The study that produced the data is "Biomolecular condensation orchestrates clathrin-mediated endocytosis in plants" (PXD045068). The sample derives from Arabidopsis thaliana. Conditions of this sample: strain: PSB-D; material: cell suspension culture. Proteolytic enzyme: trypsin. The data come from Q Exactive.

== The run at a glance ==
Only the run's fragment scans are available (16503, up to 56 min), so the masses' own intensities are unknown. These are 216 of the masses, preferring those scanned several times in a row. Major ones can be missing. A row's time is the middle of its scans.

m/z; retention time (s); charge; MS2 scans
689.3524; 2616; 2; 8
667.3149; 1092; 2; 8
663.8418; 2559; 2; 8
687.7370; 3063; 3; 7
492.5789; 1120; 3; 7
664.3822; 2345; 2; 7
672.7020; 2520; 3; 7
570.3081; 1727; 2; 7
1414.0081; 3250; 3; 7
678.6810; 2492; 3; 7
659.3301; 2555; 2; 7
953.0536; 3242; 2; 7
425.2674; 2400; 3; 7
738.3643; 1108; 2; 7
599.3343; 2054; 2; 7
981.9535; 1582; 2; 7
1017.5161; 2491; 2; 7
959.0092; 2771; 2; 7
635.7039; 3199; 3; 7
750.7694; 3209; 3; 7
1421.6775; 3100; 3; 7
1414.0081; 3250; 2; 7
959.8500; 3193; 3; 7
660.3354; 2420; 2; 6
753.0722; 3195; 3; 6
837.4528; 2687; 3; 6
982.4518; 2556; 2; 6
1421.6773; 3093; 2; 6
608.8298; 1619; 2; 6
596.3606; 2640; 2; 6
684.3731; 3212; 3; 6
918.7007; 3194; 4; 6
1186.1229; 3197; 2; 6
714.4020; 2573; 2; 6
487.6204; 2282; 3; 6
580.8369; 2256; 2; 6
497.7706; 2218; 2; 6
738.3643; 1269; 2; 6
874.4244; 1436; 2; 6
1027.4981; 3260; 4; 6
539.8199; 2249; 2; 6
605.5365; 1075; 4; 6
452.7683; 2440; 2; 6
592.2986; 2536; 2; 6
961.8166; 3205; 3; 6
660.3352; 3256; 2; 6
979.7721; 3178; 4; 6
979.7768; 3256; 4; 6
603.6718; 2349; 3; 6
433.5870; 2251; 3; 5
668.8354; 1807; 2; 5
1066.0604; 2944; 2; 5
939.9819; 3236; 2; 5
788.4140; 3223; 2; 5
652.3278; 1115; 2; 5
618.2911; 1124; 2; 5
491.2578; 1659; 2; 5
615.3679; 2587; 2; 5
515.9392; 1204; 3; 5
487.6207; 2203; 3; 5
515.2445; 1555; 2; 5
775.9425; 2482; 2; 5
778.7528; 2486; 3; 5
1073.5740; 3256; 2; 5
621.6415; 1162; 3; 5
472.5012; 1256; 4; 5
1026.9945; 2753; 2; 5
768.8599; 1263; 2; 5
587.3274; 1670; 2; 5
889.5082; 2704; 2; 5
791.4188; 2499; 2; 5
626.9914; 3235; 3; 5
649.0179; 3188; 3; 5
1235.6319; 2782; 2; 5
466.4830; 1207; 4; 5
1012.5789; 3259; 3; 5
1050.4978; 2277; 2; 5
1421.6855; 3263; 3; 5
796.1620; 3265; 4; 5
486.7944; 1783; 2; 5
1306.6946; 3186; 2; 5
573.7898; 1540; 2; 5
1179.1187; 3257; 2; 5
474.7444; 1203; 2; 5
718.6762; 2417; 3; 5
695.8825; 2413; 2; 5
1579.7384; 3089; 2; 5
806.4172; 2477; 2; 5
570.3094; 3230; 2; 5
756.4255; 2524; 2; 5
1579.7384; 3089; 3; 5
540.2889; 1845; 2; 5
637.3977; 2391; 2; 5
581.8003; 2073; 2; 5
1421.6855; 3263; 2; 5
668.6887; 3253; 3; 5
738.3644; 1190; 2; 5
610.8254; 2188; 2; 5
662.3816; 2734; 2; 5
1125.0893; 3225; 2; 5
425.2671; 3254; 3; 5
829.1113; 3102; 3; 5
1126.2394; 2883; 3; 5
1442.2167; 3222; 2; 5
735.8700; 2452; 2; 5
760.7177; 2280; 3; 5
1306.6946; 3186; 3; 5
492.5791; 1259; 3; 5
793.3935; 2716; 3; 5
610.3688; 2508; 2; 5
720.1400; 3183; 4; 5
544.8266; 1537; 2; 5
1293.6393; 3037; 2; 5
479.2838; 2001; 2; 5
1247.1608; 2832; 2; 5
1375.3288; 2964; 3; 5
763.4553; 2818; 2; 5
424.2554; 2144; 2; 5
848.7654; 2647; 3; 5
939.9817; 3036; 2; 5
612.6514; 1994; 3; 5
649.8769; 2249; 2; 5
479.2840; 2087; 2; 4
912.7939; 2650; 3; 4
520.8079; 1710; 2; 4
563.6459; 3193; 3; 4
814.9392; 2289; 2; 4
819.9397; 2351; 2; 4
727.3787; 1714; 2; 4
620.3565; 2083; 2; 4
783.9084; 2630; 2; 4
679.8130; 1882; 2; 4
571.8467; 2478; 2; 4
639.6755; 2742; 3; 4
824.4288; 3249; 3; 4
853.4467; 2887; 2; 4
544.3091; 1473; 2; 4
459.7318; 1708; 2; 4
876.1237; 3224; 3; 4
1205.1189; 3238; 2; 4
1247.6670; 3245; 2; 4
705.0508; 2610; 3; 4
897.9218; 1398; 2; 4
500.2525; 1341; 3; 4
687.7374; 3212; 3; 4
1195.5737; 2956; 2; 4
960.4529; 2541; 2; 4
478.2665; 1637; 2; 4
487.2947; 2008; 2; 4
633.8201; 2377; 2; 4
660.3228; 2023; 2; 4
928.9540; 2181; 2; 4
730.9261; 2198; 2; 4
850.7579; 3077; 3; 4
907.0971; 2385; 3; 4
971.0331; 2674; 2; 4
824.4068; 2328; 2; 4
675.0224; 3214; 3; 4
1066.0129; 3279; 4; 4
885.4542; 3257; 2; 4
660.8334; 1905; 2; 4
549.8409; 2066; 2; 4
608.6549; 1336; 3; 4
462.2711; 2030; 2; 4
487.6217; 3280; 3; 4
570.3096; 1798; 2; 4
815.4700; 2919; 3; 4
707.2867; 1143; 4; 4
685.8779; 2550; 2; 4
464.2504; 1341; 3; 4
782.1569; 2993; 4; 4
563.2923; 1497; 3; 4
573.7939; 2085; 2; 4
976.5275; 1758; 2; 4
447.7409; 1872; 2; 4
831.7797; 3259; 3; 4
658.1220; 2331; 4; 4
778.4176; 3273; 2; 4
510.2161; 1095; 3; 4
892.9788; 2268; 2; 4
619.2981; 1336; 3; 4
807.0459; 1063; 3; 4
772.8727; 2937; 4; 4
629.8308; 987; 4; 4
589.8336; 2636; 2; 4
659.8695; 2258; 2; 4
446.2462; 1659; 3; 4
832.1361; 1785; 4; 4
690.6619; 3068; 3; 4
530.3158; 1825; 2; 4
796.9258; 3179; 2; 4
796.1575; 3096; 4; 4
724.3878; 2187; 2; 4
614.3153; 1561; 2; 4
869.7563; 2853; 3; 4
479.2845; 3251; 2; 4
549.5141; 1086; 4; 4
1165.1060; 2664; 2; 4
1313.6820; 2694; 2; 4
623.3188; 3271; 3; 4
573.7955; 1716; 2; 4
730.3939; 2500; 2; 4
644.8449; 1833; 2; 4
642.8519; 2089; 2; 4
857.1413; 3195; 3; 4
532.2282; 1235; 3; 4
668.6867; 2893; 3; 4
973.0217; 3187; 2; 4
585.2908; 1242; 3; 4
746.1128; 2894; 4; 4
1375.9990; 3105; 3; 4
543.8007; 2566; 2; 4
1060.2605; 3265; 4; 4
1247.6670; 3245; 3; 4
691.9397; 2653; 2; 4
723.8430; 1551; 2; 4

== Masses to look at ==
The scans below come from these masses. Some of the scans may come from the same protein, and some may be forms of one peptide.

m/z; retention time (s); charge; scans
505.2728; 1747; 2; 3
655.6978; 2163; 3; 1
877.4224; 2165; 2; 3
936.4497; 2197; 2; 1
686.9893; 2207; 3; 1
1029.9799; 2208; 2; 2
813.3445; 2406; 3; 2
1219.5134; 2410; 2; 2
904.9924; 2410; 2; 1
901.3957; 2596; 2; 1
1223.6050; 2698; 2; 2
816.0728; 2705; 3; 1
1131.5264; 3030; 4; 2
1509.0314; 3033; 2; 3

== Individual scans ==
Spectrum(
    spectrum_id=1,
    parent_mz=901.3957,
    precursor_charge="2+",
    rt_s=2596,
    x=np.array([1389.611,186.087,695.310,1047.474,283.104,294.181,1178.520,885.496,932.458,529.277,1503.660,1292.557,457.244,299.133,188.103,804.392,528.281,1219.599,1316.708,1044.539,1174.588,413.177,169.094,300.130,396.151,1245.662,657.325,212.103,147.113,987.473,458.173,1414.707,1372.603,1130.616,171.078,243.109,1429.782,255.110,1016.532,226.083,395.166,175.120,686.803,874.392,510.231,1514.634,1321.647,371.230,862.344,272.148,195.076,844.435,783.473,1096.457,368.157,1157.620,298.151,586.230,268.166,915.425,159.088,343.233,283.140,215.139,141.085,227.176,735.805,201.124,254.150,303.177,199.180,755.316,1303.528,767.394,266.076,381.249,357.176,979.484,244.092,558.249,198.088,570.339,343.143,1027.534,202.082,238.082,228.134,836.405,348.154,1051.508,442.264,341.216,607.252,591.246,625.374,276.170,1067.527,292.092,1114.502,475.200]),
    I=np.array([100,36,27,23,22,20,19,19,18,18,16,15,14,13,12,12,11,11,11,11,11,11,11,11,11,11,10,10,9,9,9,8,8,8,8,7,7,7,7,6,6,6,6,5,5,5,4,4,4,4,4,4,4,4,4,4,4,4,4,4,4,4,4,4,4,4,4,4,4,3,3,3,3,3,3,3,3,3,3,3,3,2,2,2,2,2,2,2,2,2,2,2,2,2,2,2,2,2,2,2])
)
Shortlist:
- (ac)-AGQNPNMDQFEAYFK | 99%
Ions assigned: 147.113 y1; 294.181 y2; 457.244 y3; 528.281 y4; 657.325 y5; 804.392 y6; 932.458 y7; 1047.474 y8; 1178.520 y9; 1292.557 y10; 1389.611 y11; 695.310 y11 2+; 1503.660 y12; 171.078 b2; 299.133 b3; 413.177 b4; 510.231 b5; 755.316 b7; 276.170 y2-H2O; 915.425 y7-NH3; 1372.603 y11-NH3; 686.803 y11-NH3 2+; 395.166 b4-H2O; 396.151 b4-NH3; 607.252 b6-NH3; 186.087 int(GQ); 212.103 int(NP); 243.109 int(QN); 244.092 int(DQ); 300.130 int(GQN); 343.143 int(PNM); 348.154 int(FEA); 458.173 int(PNMD); 586.230 int(PNMDQ)

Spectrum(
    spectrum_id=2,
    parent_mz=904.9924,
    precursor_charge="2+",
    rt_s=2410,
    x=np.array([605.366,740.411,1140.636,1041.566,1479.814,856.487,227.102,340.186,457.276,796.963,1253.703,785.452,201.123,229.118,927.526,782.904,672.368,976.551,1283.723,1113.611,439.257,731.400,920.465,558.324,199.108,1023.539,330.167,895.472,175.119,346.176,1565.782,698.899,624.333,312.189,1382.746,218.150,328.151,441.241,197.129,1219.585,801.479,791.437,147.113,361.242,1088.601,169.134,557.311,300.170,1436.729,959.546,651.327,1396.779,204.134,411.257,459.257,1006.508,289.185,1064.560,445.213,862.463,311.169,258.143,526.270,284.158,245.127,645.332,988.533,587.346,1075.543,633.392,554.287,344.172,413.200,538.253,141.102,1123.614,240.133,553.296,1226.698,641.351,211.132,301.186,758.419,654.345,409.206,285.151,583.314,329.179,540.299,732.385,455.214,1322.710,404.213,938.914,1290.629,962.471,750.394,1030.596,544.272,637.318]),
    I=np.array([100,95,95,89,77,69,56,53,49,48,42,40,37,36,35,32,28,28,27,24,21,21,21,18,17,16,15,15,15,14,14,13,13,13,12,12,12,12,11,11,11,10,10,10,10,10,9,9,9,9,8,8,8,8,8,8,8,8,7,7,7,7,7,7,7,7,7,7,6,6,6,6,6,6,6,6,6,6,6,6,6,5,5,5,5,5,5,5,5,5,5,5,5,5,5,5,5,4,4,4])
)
Shortlist:
- DLTPEIVNAALNTPAAAK | 99%
Ions assigned: 147.113 y1; 218.150 y2; 289.185 y3; 457.276 y5; 558.324 y6; 672.368 y7; 785.452 y8; 856.487 y9; 927.526 y10; 1041.566 y11; 1140.636 y12; 1479.814 y15; 740.411 y15 2+; 229.118 b2; 330.167 b3; 1123.614 y12-NH3; 731.400 y15-H2O 2+; 409.206 b4-H2O; 538.253 b5-H2O; 201.123 a2; 199.108 int(TP); 227.102 int(PE); 240.133 int(PAA); 311.169 int(PAAA); 312.189 int(LTP); 328.151 int(TPE); 329.179 int(LNT); 340.186 int(PEI); 439.257 int(PEIV); 553.296 int(PEIVN); 624.333 int(PEIVNA)

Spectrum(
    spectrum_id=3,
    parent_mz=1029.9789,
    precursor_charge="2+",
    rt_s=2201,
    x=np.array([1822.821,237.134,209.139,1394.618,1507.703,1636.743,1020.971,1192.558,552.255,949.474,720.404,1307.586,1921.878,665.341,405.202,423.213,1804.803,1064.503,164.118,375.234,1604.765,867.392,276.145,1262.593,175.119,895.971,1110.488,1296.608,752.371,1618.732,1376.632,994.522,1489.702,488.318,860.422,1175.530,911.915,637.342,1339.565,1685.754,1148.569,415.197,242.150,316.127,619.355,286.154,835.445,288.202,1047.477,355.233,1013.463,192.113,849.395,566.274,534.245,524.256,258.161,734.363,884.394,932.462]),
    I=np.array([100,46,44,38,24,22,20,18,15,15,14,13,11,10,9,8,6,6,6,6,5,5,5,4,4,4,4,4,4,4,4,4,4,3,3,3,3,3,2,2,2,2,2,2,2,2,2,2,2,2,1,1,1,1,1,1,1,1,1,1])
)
Shortlist:
- HVWELSDQDNDTMLSLR | 99%
Ions assigned: 175.119 y1; 288.202 y2; 375.234 y3; 488.318 y4; 619.355 y5; 720.404 y6; 949.474 y8; 1064.503 y9; 1192.558 y10; 1307.586 y11; 1394.618 y12; 1507.703 y13; 1636.743 y14; 1822.821 y15; 911.915 y15 2+; 1921.878 y16; 237.134 b2; 423.213 b3; 552.255 b4; 665.341 b5; 752.371 b6; 867.392 b7; 1110.488 b9; 1047.477 y9-NH3; 1175.530 y10-NH3; 1489.702 y13-H2O; 1618.732 y14-H2O; 1804.803 y15-H2O; 405.202 b3-H2O; 534.245 b4-H2O; 734.363 b6-H2O; 849.395 b7-H2O; 209.139 a2; 637.342 a5; 1020.971 precursor-H2O 2+; 258.161 int(VW-CO); 286.154 int(VW); 316.127 int(WE); 415.197 int(VWE)

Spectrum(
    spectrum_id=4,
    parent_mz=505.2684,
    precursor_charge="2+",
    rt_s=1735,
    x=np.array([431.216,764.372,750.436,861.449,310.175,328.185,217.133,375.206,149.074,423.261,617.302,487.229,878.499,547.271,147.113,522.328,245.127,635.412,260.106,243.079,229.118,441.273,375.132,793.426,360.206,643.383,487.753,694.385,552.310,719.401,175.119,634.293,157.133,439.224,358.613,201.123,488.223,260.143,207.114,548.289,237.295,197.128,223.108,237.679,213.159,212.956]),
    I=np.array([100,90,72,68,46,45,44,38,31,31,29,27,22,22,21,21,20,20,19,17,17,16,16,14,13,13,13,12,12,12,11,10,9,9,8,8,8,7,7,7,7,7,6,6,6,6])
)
Shortlist:
- MQDIVLYK | 90%
Ions assigned: 147.113 y1; 310.175 y2; 423.261 y3; 522.328 y4; 635.412 y5; 750.436 y6; 878.499 y7; 260.106 b2; 375.132 b3; 243.079 b2-NH3; 328.185 int(DIV); 441.273 int(DIVL)

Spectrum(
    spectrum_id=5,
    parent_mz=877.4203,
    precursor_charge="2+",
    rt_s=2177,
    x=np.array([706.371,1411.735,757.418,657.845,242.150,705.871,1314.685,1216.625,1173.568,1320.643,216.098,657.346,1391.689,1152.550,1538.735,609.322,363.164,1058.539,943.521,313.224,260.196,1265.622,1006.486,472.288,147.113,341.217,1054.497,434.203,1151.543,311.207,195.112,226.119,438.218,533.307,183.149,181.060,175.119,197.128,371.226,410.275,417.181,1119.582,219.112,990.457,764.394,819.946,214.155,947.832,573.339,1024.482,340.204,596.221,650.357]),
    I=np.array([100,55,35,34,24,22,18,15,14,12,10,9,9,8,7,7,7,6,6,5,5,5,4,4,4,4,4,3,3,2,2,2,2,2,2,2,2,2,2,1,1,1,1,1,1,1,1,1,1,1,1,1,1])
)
Shortlist:
- SQFAFDDSVPSTPLSR | 99%
Ions assigned: 175.119 y1; 472.288 y4; 573.339 y5; 757.418 y7; 943.521 y9; 1058.539 y10; 1173.568 y11; 1320.643 y12; 1391.689 y13; 1538.735 y14; 216.098 b2; 363.164 b3; 434.203 b4; 417.181 b4-NH3
Probably mixed in: AGIVPPPIQNNNFEIK [z=2] - 147.113 y1; 242.150 b3; 260.196 y2; 341.217 b4; 764.394 y6; 1119.582 y9; 1216.625 y10

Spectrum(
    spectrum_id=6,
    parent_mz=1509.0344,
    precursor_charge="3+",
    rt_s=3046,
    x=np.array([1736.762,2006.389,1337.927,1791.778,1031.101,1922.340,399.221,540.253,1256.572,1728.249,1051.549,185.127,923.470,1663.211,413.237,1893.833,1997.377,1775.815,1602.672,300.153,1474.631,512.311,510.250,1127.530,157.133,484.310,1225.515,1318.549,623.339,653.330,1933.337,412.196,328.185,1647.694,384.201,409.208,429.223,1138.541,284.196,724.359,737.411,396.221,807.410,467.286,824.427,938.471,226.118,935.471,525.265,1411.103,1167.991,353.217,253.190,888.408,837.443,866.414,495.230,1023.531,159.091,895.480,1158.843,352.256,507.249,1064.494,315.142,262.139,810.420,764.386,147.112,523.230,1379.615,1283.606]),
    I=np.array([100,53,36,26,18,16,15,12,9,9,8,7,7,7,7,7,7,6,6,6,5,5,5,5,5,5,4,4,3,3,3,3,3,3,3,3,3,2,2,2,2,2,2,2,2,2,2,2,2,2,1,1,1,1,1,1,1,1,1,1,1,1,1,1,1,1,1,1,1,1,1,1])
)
Shortlist:
- ALVDLPAGWQPGIQEGAALWDEEWDKFEDEGFGNEITFDK via the M+2 peak | 99%
Ions assigned: 147.112 y1; 262.139 y2; 409.208 y3; 510.250 y4; 623.339 y5; 866.414 y7; 1127.530 y10; 1256.572 y11; 1647.694 y14; 1775.815 y15; 888.408 y15 2+; 1167.991 y19 2+; 1225.515 y20 2+; 1318.549 y21 2+; 1474.631 y25 2+; 1736.762 y30 2+; 1893.833 y32 2+; 1922.340 y33 2+; 2006.389 y35 2+; 185.127 b2; 284.196 b3; 399.221 b4; 512.311 b5; 737.411 b8; 1051.549 b10; 1728.249 y30-NH3 2+; 1791.778 y31-H2O 2+; 1997.377 y35-H2O 2+; 157.133 a2; 484.310 a5; 226.118 int(QP); 315.142 int(WQ); 328.185 int(LVD); 396.221 int(QPGI); 412.196 int(WQP); 525.265 int(PGIQE); 540.253 int(PAGWQ); 159.091 Imm-W

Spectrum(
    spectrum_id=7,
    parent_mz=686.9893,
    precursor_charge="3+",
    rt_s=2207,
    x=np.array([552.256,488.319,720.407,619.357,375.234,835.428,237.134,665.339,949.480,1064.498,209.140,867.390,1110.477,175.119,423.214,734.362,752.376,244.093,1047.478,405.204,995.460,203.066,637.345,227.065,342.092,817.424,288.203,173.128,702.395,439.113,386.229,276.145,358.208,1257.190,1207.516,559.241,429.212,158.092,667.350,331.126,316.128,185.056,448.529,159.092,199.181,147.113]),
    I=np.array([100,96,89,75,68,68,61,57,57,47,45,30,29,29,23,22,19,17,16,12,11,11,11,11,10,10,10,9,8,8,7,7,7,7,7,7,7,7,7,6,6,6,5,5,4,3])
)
The same neutral mass as scan 3, in a different charge state and at about the same time. The peaks in common include that scan's y1, y2, y3, y4, y5, y6, y8 and y9.
Shortlist:
- HVWELSDQDNDTMLSLR | 99%
Ions assigned: 175.119 y1; 288.203 y2; 375.234 y3; 488.319 y4; 619.357 y5; 720.407 y6; 835.428 y7; 949.480 y8; 1064.498 y9; 237.134 b2; 423.214 b3; 552.256 b4; 665.339 b5; 752.376 b6; 867.390 b7; 995.460 b8; 1110.477 b9; 158.092 y1-NH3; 358.208 y3-NH3; 702.395 y6-H2O; 817.424 y7-H2O; 1047.478 y9-NH3; 405.204 b3-H2O; 734.362 b6-H2O; 1207.516 b10-NH3; 209.140 a2; 637.345 a5; 185.056 int(SD-H2O); 203.066 int(SD); 244.093 int(DQ); 316.128 int(WE); 331.126 int(SDQ); 429.212 int(WEL); 159.092 Imm-W

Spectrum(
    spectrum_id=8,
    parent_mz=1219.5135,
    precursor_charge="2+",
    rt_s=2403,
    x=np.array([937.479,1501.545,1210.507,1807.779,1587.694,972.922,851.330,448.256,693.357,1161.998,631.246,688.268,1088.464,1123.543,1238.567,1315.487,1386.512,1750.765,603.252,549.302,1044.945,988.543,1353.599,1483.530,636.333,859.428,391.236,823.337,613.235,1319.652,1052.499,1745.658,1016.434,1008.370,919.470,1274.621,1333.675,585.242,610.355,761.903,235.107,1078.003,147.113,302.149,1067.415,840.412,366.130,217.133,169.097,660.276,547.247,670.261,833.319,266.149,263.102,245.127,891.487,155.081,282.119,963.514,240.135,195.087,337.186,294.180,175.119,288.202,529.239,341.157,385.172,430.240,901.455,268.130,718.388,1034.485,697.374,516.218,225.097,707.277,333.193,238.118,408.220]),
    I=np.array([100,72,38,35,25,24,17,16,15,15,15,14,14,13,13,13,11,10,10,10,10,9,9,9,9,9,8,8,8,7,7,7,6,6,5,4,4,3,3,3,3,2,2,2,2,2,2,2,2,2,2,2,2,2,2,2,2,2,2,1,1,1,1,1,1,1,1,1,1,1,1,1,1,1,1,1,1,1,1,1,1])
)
Shortlist:
- DFSGSHGYSFDDADPFGSTGPFK | 99%
Ions assigned: 147.113 y1; 294.180 y2; 391.236 y3; 448.256 y4; 549.302 y5; 636.333 y6; 693.357 y7; 840.412 y8; 937.479 y9; 1052.499 y10; 1123.543 y11; 1238.567 y12; 1353.599 y13; 1587.694 y15; 1750.765 y16; 1807.779 y17; 972.922 y18 2+; 1016.434 y19 2+; 1044.945 y20 2+; 1088.464 y21 2+; 1161.998 y22 2+; 263.102 b2; 631.246 b6; 688.268 b7; 851.330 b8; 1315.487 b12; 1386.512 b13; 1501.545 b14; 1745.658 b16; 919.470 y9-H2O; 1034.485 y10-H2O; 613.235 b6-H2O; 670.261 b7-H2O; 833.319 b8-H2O; 1067.415 b10-H2O; 1483.530 b14-H2O; 235.107 a2; 603.252 a6; 660.276 a7; 823.337 a8; 1210.507 precursor-H2O 2+; 155.081 int(GP); 195.087 int(HG); 217.133 int(PF-CO); 225.097 int(SH); 245.127 int(PF); 282.119 int(GSH); 302.149 int(PFG); 547.247 int(PFGSTG)

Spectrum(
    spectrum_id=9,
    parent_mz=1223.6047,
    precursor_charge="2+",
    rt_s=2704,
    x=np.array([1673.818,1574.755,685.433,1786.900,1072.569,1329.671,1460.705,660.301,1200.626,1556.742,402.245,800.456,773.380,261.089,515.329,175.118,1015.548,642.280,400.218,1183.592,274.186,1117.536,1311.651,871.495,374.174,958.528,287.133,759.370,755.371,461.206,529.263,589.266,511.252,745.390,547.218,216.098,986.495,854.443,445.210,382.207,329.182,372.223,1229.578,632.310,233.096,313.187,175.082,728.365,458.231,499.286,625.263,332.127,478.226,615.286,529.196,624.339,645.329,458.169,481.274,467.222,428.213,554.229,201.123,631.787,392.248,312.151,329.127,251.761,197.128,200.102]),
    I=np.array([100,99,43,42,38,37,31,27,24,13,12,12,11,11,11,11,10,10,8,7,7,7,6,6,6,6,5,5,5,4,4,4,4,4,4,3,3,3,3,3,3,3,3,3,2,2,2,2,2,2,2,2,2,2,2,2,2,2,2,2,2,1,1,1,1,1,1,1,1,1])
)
Shortlist:
- MELSQAIVNMEQGGSADGLLQVR | 99%
Ions assigned: 175.118 y1; 274.186 y2; 402.245 y3; 515.329 y4; 685.433 y6; 800.456 y7; 871.495 y8; 958.528 y9; 1015.548 y10; 1072.569 y11; 1200.626 y12; 1329.671 y13; 1460.705 y14; 1574.755 y15; 1673.818 y16; 1786.900 y17; 261.089 b2; 374.174 b3; 461.206 b4; 589.266 b5; 660.301 b6; 773.380 b7; 986.495 b9; 1117.536 b10; 1183.592 y12-NH3; 1311.651 y13-H2O; 1556.742 y15-H2O; 755.371 b7-H2O; 854.443 b8-H2O; 233.096 a2; 745.390 a7; 200.102 int(QA); 201.123 int(LS); 216.098 int(SQ); 287.133 int(SQA); 313.187 int(QAI); 329.182 int(LSQ); 400.218 int(LSQA)

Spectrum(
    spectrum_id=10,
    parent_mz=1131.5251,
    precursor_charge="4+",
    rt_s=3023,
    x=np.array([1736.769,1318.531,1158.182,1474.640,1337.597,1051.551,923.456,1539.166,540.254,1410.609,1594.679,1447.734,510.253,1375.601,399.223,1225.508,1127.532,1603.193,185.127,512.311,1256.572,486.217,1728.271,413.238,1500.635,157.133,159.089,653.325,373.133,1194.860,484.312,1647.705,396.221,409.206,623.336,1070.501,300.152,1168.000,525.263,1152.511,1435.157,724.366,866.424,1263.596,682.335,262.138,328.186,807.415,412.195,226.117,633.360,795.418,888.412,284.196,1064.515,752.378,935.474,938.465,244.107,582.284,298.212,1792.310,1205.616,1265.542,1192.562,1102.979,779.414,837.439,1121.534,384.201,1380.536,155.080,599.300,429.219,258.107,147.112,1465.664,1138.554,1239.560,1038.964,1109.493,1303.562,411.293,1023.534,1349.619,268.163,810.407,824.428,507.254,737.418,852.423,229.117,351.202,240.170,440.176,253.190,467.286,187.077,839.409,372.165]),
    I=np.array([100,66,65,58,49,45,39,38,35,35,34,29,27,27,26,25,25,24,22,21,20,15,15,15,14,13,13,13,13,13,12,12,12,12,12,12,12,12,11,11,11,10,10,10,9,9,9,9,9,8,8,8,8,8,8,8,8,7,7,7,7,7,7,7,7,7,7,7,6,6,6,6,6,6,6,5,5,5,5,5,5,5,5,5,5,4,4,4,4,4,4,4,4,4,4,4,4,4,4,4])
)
Shortlist:
- ALVDLPAGWQPGIQEGAALWDEEWDKFEDEGFGNEITFDK | 99%
Ions assigned: 147.112 y1; 262.138 y2; 409.206 y3; 510.253 y4; 623.336 y5; 752.378 y6; 866.424 y7; 1070.501 y9; 1127.532 y10; 1256.572 y11; 1500.635 y13; 1647.705 y14; 888.412 y15 2+; 1038.964 y17 2+; 1168.000 y19 2+; 1225.508 y20 2+; 1410.609 y23 2+; 1474.640 y25 2+; 1539.166 y26 2+; 1603.193 y27 2+; 1736.769 y30 2+; 1158.182 y30 3+; 185.127 b2; 284.196 b3; 399.223 b4; 737.418 b8; 1051.551 b10; 1205.616 b12; 1594.679 y27-NH3 2+; 1728.271 y30-NH3 2+; 1792.310 b32-NH3 2+; 157.133 a2; 155.080 int(PG); 226.117 int(QP); 229.117 int(DL); 244.107 int(GW); 258.107 int(QE); 268.163 int(PGI); 328.186 int(LVD); 372.165 int(GWQ); 396.221 int(QPGI); 412.195 int(WQP); 525.263 int(PGIQE); 540.254 int(PAGWQ); 582.284 int(PGIQEG); 159.089 Imm-W

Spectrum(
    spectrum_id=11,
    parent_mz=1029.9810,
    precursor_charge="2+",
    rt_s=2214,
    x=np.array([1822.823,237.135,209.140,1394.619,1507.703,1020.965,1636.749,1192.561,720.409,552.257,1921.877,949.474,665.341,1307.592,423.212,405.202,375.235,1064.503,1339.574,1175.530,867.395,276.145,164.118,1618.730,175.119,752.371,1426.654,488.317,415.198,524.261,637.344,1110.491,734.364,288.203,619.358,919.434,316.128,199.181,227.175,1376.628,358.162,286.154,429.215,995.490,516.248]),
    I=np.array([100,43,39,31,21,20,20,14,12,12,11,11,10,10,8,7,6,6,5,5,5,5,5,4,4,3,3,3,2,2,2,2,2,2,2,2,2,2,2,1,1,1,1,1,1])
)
Same neutral mass as scan 7, in a different charge state and at about the same time. Shared peaks include that scan's y1, y2, y3, y4, y5, y6, y8 and y9.
Shortlist:
- HVWELSDQDNDTMLSLR | 99%
Ions assigned: 175.119 y1; 288.203 y2; 375.235 y3; 488.317 y4; 619.358 y5; 720.409 y6; 949.474 y8; 1064.503 y9; 1192.561 y10; 1307.592 y11; 1394.619 y12; 1507.703 y13; 1636.749 y14; 1822.823 y15; 1921.877 y16; 237.135 b2; 423.212 b3; 552.257 b4; 665.341 b5; 752.371 b6; 867.395 b7; 1110.491 b9; 1175.530 y10-NH3; 1618.730 y14-H2O; 405.202 b3-H2O; 734.364 b6-H2O; 209.140 a2; 524.261 a4; 637.344 a5; 1020.965 precursor-H2O 2+; 286.154 int(VW); 316.128 int(WE); 415.198 int(VWE); 429.215 int(WEL); 516.248 int(WELS)

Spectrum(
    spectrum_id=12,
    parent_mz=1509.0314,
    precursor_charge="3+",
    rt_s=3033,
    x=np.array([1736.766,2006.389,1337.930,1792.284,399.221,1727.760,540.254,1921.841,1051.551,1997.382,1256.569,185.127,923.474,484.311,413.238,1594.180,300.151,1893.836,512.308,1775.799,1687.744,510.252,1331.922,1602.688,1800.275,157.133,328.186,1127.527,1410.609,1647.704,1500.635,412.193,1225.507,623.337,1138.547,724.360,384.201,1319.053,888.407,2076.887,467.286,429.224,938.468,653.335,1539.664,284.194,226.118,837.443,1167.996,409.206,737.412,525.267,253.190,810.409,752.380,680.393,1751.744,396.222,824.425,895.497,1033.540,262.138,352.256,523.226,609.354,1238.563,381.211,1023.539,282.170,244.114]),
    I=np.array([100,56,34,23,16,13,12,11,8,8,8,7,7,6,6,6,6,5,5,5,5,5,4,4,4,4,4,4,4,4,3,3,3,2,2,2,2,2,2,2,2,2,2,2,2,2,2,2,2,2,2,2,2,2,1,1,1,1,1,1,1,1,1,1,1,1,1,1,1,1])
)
Shortlist:
- ALVDLPAGWQPGIQEGAALWDEEWDKFEDEGFGNEITFDK via the M+2 peak | 99%
Ions assigned: 262.138 y2; 409.206 y3; 510.252 y4; 623.337 y5; 752.380 y6; 1127.527 y10; 1256.569 y11; 1500.635 y13; 1647.704 y14; 1775.799 y15; 888.407 y15 2+; 2076.887 y17; 1167.996 y19 2+; 1225.507 y20 2+; 1410.609 y23 2+; 1736.766 y30 2+; 1893.836 y32 2+; 2006.389 y35 2+; 185.127 b2; 284.194 b3; 399.221 b4; 512.308 b5; 609.354 b6; 680.393 b7; 737.412 b8; 1051.551 b10; 1238.563 y11-H2O; 1594.180 y27-H2O 2+; 1727.760 y30-H2O 2+; 1997.382 y35-H2O 2+; 381.211 b4-H2O; 1033.540 b10-H2O; 157.133 a2; 484.311 a5; 226.118 int(QP); 328.186 int(LVD); 396.222 int(QPGI); 412.193 int(WQP); 525.267 int(PGIQE); 540.254 int(PAGWQ)

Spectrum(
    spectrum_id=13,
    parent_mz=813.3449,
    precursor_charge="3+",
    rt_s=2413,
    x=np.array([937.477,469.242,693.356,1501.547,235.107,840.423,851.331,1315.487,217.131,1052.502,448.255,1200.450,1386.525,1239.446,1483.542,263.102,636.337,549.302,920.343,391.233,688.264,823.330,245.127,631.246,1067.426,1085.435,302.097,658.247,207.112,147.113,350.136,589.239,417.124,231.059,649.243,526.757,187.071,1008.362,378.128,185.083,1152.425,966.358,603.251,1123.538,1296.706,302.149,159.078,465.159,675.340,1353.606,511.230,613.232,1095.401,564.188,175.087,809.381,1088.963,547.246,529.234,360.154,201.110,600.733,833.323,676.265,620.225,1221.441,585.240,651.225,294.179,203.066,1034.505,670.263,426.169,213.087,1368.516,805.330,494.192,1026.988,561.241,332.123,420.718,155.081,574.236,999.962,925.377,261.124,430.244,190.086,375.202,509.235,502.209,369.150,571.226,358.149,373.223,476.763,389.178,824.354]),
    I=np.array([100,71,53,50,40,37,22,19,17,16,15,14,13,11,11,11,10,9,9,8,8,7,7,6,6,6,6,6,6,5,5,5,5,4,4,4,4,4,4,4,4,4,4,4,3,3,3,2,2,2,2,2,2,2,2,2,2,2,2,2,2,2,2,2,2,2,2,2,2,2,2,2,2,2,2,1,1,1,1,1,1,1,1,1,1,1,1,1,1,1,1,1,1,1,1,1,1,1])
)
Same neutral mass as scan 8, at another charge and at about the same time. Recurring here: that scan's y4, y5, y6, y7, y8, y9, y10 and y11.
Shortlist:
- DFSGSHGYSFDDADPFGSTGPFK | 99%
Ions assigned: 147.113 y1; 294.179 y2; 391.233 y3; 448.255 y4; 549.302 y5; 636.337 y6; 693.356 y7; 840.423 y8; 420.718 y8 2+; 937.477 y9; 469.242 y9 2+; 1052.502 y10; 526.757 y10 2+; 1123.538 y11; 263.102 b2; 350.136 b3; 494.192 b5; 631.246 b6; 688.264 b7; 851.331 b8; 426.169 b8 2+; 1085.435 b10; 1200.450 b11; 600.733 b11 2+; 1315.487 b12; 658.247 b12 2+; 1386.525 b13; 1501.547 b14; 373.223 y3-H2O; 430.244 y4-H2O; 675.340 y7-H2O; 332.123 b3-H2O; 613.232 b6-H2O; 670.263 b7-H2O; 833.323 b8-H2O; 1067.426 b10-H2O; 649.243 b12-H2O 2+; 1368.516 b13-H2O; 1483.542 b14-H2O; 235.107 a2; 603.251 a6; 823.330 a8; 155.081 int(GP); 159.078 int(TG); 187.071 int(DA); 203.066 int(DD-CO); 213.087 int(DP); 217.131 int(PF-CO); 231.059 int(DD); 245.127 int(PF); 302.097 int(DDA); 302.149 int(PFG); 358.149 int(HGY); 360.154 int(DPF); 369.150 int(SGSH); 378.128 int(FDD); 417.124 int(DDAD); 465.159 int(SFDD); 547.246 int(PFGSTG)

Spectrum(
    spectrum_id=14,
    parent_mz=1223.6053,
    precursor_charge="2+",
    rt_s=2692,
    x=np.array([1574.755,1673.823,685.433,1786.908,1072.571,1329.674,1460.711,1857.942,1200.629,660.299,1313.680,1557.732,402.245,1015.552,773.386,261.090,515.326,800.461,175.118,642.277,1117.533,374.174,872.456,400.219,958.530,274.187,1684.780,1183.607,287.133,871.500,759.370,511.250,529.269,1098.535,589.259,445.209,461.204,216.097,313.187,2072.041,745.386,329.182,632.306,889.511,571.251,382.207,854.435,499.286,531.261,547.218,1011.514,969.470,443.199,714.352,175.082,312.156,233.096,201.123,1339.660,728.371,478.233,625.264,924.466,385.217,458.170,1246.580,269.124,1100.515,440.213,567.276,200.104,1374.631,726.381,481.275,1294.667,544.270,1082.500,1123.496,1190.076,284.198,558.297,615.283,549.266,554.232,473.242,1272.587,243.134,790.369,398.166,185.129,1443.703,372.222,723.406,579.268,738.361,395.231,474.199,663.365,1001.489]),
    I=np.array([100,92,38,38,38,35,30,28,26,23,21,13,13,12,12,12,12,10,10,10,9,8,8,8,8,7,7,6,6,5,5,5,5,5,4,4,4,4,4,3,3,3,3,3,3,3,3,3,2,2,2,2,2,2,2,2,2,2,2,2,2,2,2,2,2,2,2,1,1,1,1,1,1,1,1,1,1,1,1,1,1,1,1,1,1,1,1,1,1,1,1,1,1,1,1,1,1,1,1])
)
The same precursor as scan 9 and at about the same time. The peaks in common include that scan's y10, y11, y12, y13, y14, y15, y16 and y17.
Shortlist:
- MELSQAIVNMEQGGSADGLLQVR | 99%
Ions assigned: 175.118 y1; 274.187 y2; 402.245 y3; 515.326 y4; 685.433 y6; 800.461 y7; 871.500 y8; 958.530 y9; 1015.552 y10; 1072.571 y11; 1200.629 y12; 1329.674 y13; 1460.711 y14; 1574.755 y15; 1673.823 y16; 1786.908 y17; 1857.942 y18; 261.090 b2; 374.174 b3; 461.204 b4; 589.259 b5; 660.299 b6; 773.386 b7; 872.456 b8; 1117.533 b10; 1246.580 b11; 1374.631 b12; 385.217 y3-NH3; 1183.607 y12-NH3; 443.199 b4-H2O; 571.251 b5-H2O; 854.435 b8-H2O; 969.470 b9-NH3; 1100.515 b10-NH3; 233.096 a2; 632.306 a6; 745.386 a7; 185.129 int(AI); 200.104 int(QA); 201.123 int(LS); 216.097 int(SQ); 243.134 int(EL); 269.124 int(SQA-H2O); 284.198 int(AIV); 287.133 int(SQA); 313.187 int(QAI); 329.182 int(LSQ); 400.219 int(LSQA); 474.199 int(VNME)

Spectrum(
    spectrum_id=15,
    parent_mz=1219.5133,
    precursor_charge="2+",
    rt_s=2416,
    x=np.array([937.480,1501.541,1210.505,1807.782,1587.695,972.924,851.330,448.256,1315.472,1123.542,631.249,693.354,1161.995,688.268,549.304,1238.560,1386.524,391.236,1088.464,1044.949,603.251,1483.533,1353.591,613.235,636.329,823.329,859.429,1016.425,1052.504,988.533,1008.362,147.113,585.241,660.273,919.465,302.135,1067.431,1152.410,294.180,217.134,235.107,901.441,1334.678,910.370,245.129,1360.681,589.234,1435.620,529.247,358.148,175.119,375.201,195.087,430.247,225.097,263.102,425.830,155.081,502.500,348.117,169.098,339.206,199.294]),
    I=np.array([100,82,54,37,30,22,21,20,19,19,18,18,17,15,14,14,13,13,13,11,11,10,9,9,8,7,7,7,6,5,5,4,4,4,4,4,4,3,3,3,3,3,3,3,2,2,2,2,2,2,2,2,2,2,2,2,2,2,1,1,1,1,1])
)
Same precursor as scan 8 and at about the same time. Shared peaks include scan 8's y13, y15, y17, y18 2+, y19 2+, y20 2+, y21 2+ and y22 2+.
Shortlist:
- DFSGSHGYSFDDADPFGSTGPFK | 99%
Ions assigned: 147.113 y1; 294.180 y2; 391.236 y3; 448.256 y4; 549.304 y5; 636.329 y6; 693.354 y7; 937.480 y9; 1052.504 y10; 1123.542 y11; 1238.560 y12; 1353.591 y13; 1587.695 y15; 1807.782 y17; 972.924 y18 2+; 1016.425 y19 2+; 1044.949 y20 2+; 1088.464 y21 2+; 1161.995 y22 2+; 263.102 b2; 631.249 b6; 688.268 b7; 851.330 b8; 1315.472 b12; 1386.524 b13; 1501.541 b14; 430.247 y4-H2O; 919.465 y9-H2O; 613.235 b6-H2O; 1067.431 b10-H2O; 1483.533 b14-H2O; 235.107 a2; 603.251 a6; 660.273 a7; 1210.505 precursor-H2O 2+; 155.081 int(GP); 195.087 int(HG); 217.134 int(PF-CO); 225.097 int(SH); 245.129 int(PF); 358.148 int(HGY)

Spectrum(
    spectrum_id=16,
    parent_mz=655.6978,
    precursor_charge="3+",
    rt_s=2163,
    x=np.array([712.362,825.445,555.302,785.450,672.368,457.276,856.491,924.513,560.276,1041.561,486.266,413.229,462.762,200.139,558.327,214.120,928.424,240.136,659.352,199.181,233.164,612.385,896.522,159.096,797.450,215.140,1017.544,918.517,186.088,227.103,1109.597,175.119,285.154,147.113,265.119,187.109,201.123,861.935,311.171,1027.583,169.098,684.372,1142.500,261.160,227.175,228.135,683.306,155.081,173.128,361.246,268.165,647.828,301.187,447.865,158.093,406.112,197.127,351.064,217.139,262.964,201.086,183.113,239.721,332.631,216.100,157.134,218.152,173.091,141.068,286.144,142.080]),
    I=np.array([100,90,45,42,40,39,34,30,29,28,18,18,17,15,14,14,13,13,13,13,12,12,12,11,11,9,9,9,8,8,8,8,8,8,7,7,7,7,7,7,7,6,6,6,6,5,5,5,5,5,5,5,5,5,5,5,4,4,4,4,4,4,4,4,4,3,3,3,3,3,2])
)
Against scan 2, the neutral mass is about 156.10 Da heavier. Recurring here: that scan's y1, y2, y5, y6, y7, y8, y9 and y11. Moved by the same mass: that scan's b3 to 486.266 (b4 here).
Shortlist:
- RDLTPEIVNAALNTPAAAK | 99%
Ions assigned: 147.113 y1; 218.152 y2; 457.276 y5; 558.327 y6; 672.368 y7; 785.450 y8; 856.491 y9; 1041.561 y11; 486.266 b4; 712.362 b6; 825.445 b7; 413.229 b7 2+; 924.513 b8; 462.762 b8 2+; 1109.597 b10; 555.302 b10 2+; 200.139 y2-H2O; 201.123 y2-NH3; 684.372 a6; 797.450 a7; 896.522 a8; 158.093 int(NA-CO); 169.098 int(PA); 186.088 int(NA); 197.127 int(LT-H2O); 214.120 int(VN); 215.140 int(LT); 216.100 int(NT); 227.103 int(PE); 228.135 int(LN); 240.136 int(PAA); 285.154 int(VNA); 311.171 int(PAAA)

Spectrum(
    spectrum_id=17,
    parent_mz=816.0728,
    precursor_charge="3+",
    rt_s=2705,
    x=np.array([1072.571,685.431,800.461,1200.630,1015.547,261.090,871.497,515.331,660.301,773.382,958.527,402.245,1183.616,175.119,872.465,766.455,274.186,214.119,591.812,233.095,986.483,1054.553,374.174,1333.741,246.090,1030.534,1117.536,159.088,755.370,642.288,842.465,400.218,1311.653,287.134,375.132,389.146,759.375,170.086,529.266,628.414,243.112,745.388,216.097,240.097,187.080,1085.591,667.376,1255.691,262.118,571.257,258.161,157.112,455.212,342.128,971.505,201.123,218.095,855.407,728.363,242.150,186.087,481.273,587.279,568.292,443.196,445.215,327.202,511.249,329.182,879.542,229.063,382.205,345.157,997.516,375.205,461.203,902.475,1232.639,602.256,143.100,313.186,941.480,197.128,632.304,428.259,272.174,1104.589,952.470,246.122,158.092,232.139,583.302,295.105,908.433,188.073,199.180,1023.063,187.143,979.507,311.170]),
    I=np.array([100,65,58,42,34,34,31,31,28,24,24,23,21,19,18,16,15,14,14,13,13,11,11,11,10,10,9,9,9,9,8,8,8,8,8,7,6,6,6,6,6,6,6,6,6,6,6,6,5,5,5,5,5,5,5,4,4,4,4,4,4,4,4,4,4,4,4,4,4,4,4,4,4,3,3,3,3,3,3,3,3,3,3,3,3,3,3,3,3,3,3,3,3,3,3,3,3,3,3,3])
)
Same neutral mass as scan 14, in a different charge state and at about the same time. The peaks in common include scan 14's y4, y6, y7, y8, y9, y10, y11 and y12.
Shortlist:
- MELSQAIVNMEQGGSADGLLQVR | 99%
Ions assigned: 175.119 y1; 274.186 y2; 402.245 y3; 515.331 y4; 628.414 y5; 685.431 y6; 800.461 y7; 871.497 y8; 958.527 y9; 1015.547 y10; 1072.571 y11; 1200.630 y12; 261.090 b2; 374.174 b3; 461.203 b4; 660.301 b6; 773.382 b7; 1117.536 b10; 158.092 y1-NH3; 1054.553 y11-H2O; 591.812 y12-H2O 2+; 1311.653 y13-H2O; 443.196 b4-H2O; 571.257 b5-H2O; 642.288 b6-H2O; 755.370 b7-H2O; 233.095 a2; 632.304 a6; 745.388 a7; 186.087 int(QG); 201.123 int(LS); 214.119 int(VN); 216.097 int(SQ); 218.095 int(NM-CO); 242.150 int(LQ); 246.090 int(NM); 287.134 int(SQA); 311.170 int(LSQ-H2O); 313.186 int(QAI); 327.202 int(IVN); 329.182 int(LSQ); 345.157 int(VNM); 375.132 int(NME); 389.146 int(MEQ); 400.218 int(LSQA)

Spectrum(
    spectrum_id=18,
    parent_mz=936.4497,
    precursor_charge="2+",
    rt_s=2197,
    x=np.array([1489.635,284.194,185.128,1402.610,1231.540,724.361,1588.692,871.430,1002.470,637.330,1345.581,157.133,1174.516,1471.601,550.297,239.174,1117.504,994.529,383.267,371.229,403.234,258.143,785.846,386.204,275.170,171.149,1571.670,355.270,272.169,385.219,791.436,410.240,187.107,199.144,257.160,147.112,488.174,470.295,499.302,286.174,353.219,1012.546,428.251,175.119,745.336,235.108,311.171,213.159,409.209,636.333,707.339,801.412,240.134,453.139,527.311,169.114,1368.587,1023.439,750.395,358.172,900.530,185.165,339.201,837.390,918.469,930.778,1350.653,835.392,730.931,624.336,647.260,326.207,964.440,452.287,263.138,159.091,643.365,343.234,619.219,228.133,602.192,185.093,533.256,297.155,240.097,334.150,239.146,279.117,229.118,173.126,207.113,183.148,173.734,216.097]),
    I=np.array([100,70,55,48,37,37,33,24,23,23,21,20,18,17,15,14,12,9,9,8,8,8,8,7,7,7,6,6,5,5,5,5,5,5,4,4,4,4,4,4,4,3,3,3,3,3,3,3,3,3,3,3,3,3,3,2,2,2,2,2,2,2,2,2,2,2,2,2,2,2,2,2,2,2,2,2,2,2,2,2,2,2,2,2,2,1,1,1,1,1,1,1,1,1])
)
Shortlist:
- ALVVSGNGGDMFSSFQQK | 99%
Ions assigned: 147.112 y1; 275.170 y2; 403.234 y3; 550.297 y4; 637.330 y5; 724.361 y6; 871.430 y7; 1002.470 y8; 1117.504 y9; 1174.516 y10; 1231.540 y11; 1345.581 y12; 1402.610 y13; 1489.635 y14; 1588.692 y15; 185.128 b2; 284.194 b3; 383.267 b4; 470.295 b5; 527.311 b6; 257.160 y2-H2O; 258.143 y2-NH3; 385.219 y3-H2O; 386.204 y3-NH3; 707.339 y6-NH3; 1571.670 y15-NH3; 785.846 y15-H2O 2+; 835.392 y16-H2O 2+; 452.287 b5-H2O; 624.336 b7-NH3; 157.133 a2; 355.270 a4; 171.149 int(VV-CO); 185.165 int(LV-CO); 187.107 int(VS); 199.144 int(VV); 207.113 int(FS-CO); 213.159 int(LV); 235.108 int(FS); 279.117 int(MF); 286.174 int(VVS); 358.172 int(VSGN)

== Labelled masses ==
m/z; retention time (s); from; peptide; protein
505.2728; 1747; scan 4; MQDIVLYK; ATEH1
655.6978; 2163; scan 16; RDLTPEIVNAALNTPAAAK; ATEH1
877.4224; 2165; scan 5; SQFAFDDSVPSTPLSR; ATEH1
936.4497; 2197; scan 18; ALVVSGNGGDMFSSFQQK; ATEH1
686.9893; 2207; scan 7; HVWELSDQDNDTMLSLR; ATEH1
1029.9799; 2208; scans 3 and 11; HVWELSDQDNDTMLSLR; ATEH1
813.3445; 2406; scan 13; DFSGSHGYSFDDADPFGSTGPFK; ATEH1
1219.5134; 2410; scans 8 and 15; DFSGSHGYSFDDADPFGSTGPFK; ATEH1
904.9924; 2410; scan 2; DLTPEIVNAALNTPAAAK; ATEH1
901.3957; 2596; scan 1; (ac)-AGQNPNMDQFEAYFK; ATEH1
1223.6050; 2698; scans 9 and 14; MELSQAIVNMEQGGSADGLLQVR; ATEH1
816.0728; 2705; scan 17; MELSQAIVNMEQGGSADGLLQVR; ATEH1
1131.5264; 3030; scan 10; ALVDLPAGWQPGIQEGAALWDEEWDKFEDEGFGNEITFDK; ATEH1
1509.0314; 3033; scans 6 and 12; ALVDLPAGWQPGIQEGAALWDEEWDKFEDEGFGNEITFDK via the M+2 peak; ATEH1

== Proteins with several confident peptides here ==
- Scans 1, 2, 3, 4, 5, 6, 7, 8, 9, 10, 11, 12, 13, 14, 15, 16, 17 and 18: 10 peptides of Calcium-binding EF hand family protein (ATEH1, Q9LM78). These scans cover residues 2-16, 79-97, 246-263, 399-415, 562-569, 626-648, 678-717, 859-874 and 980-1002 of its 1019 residues.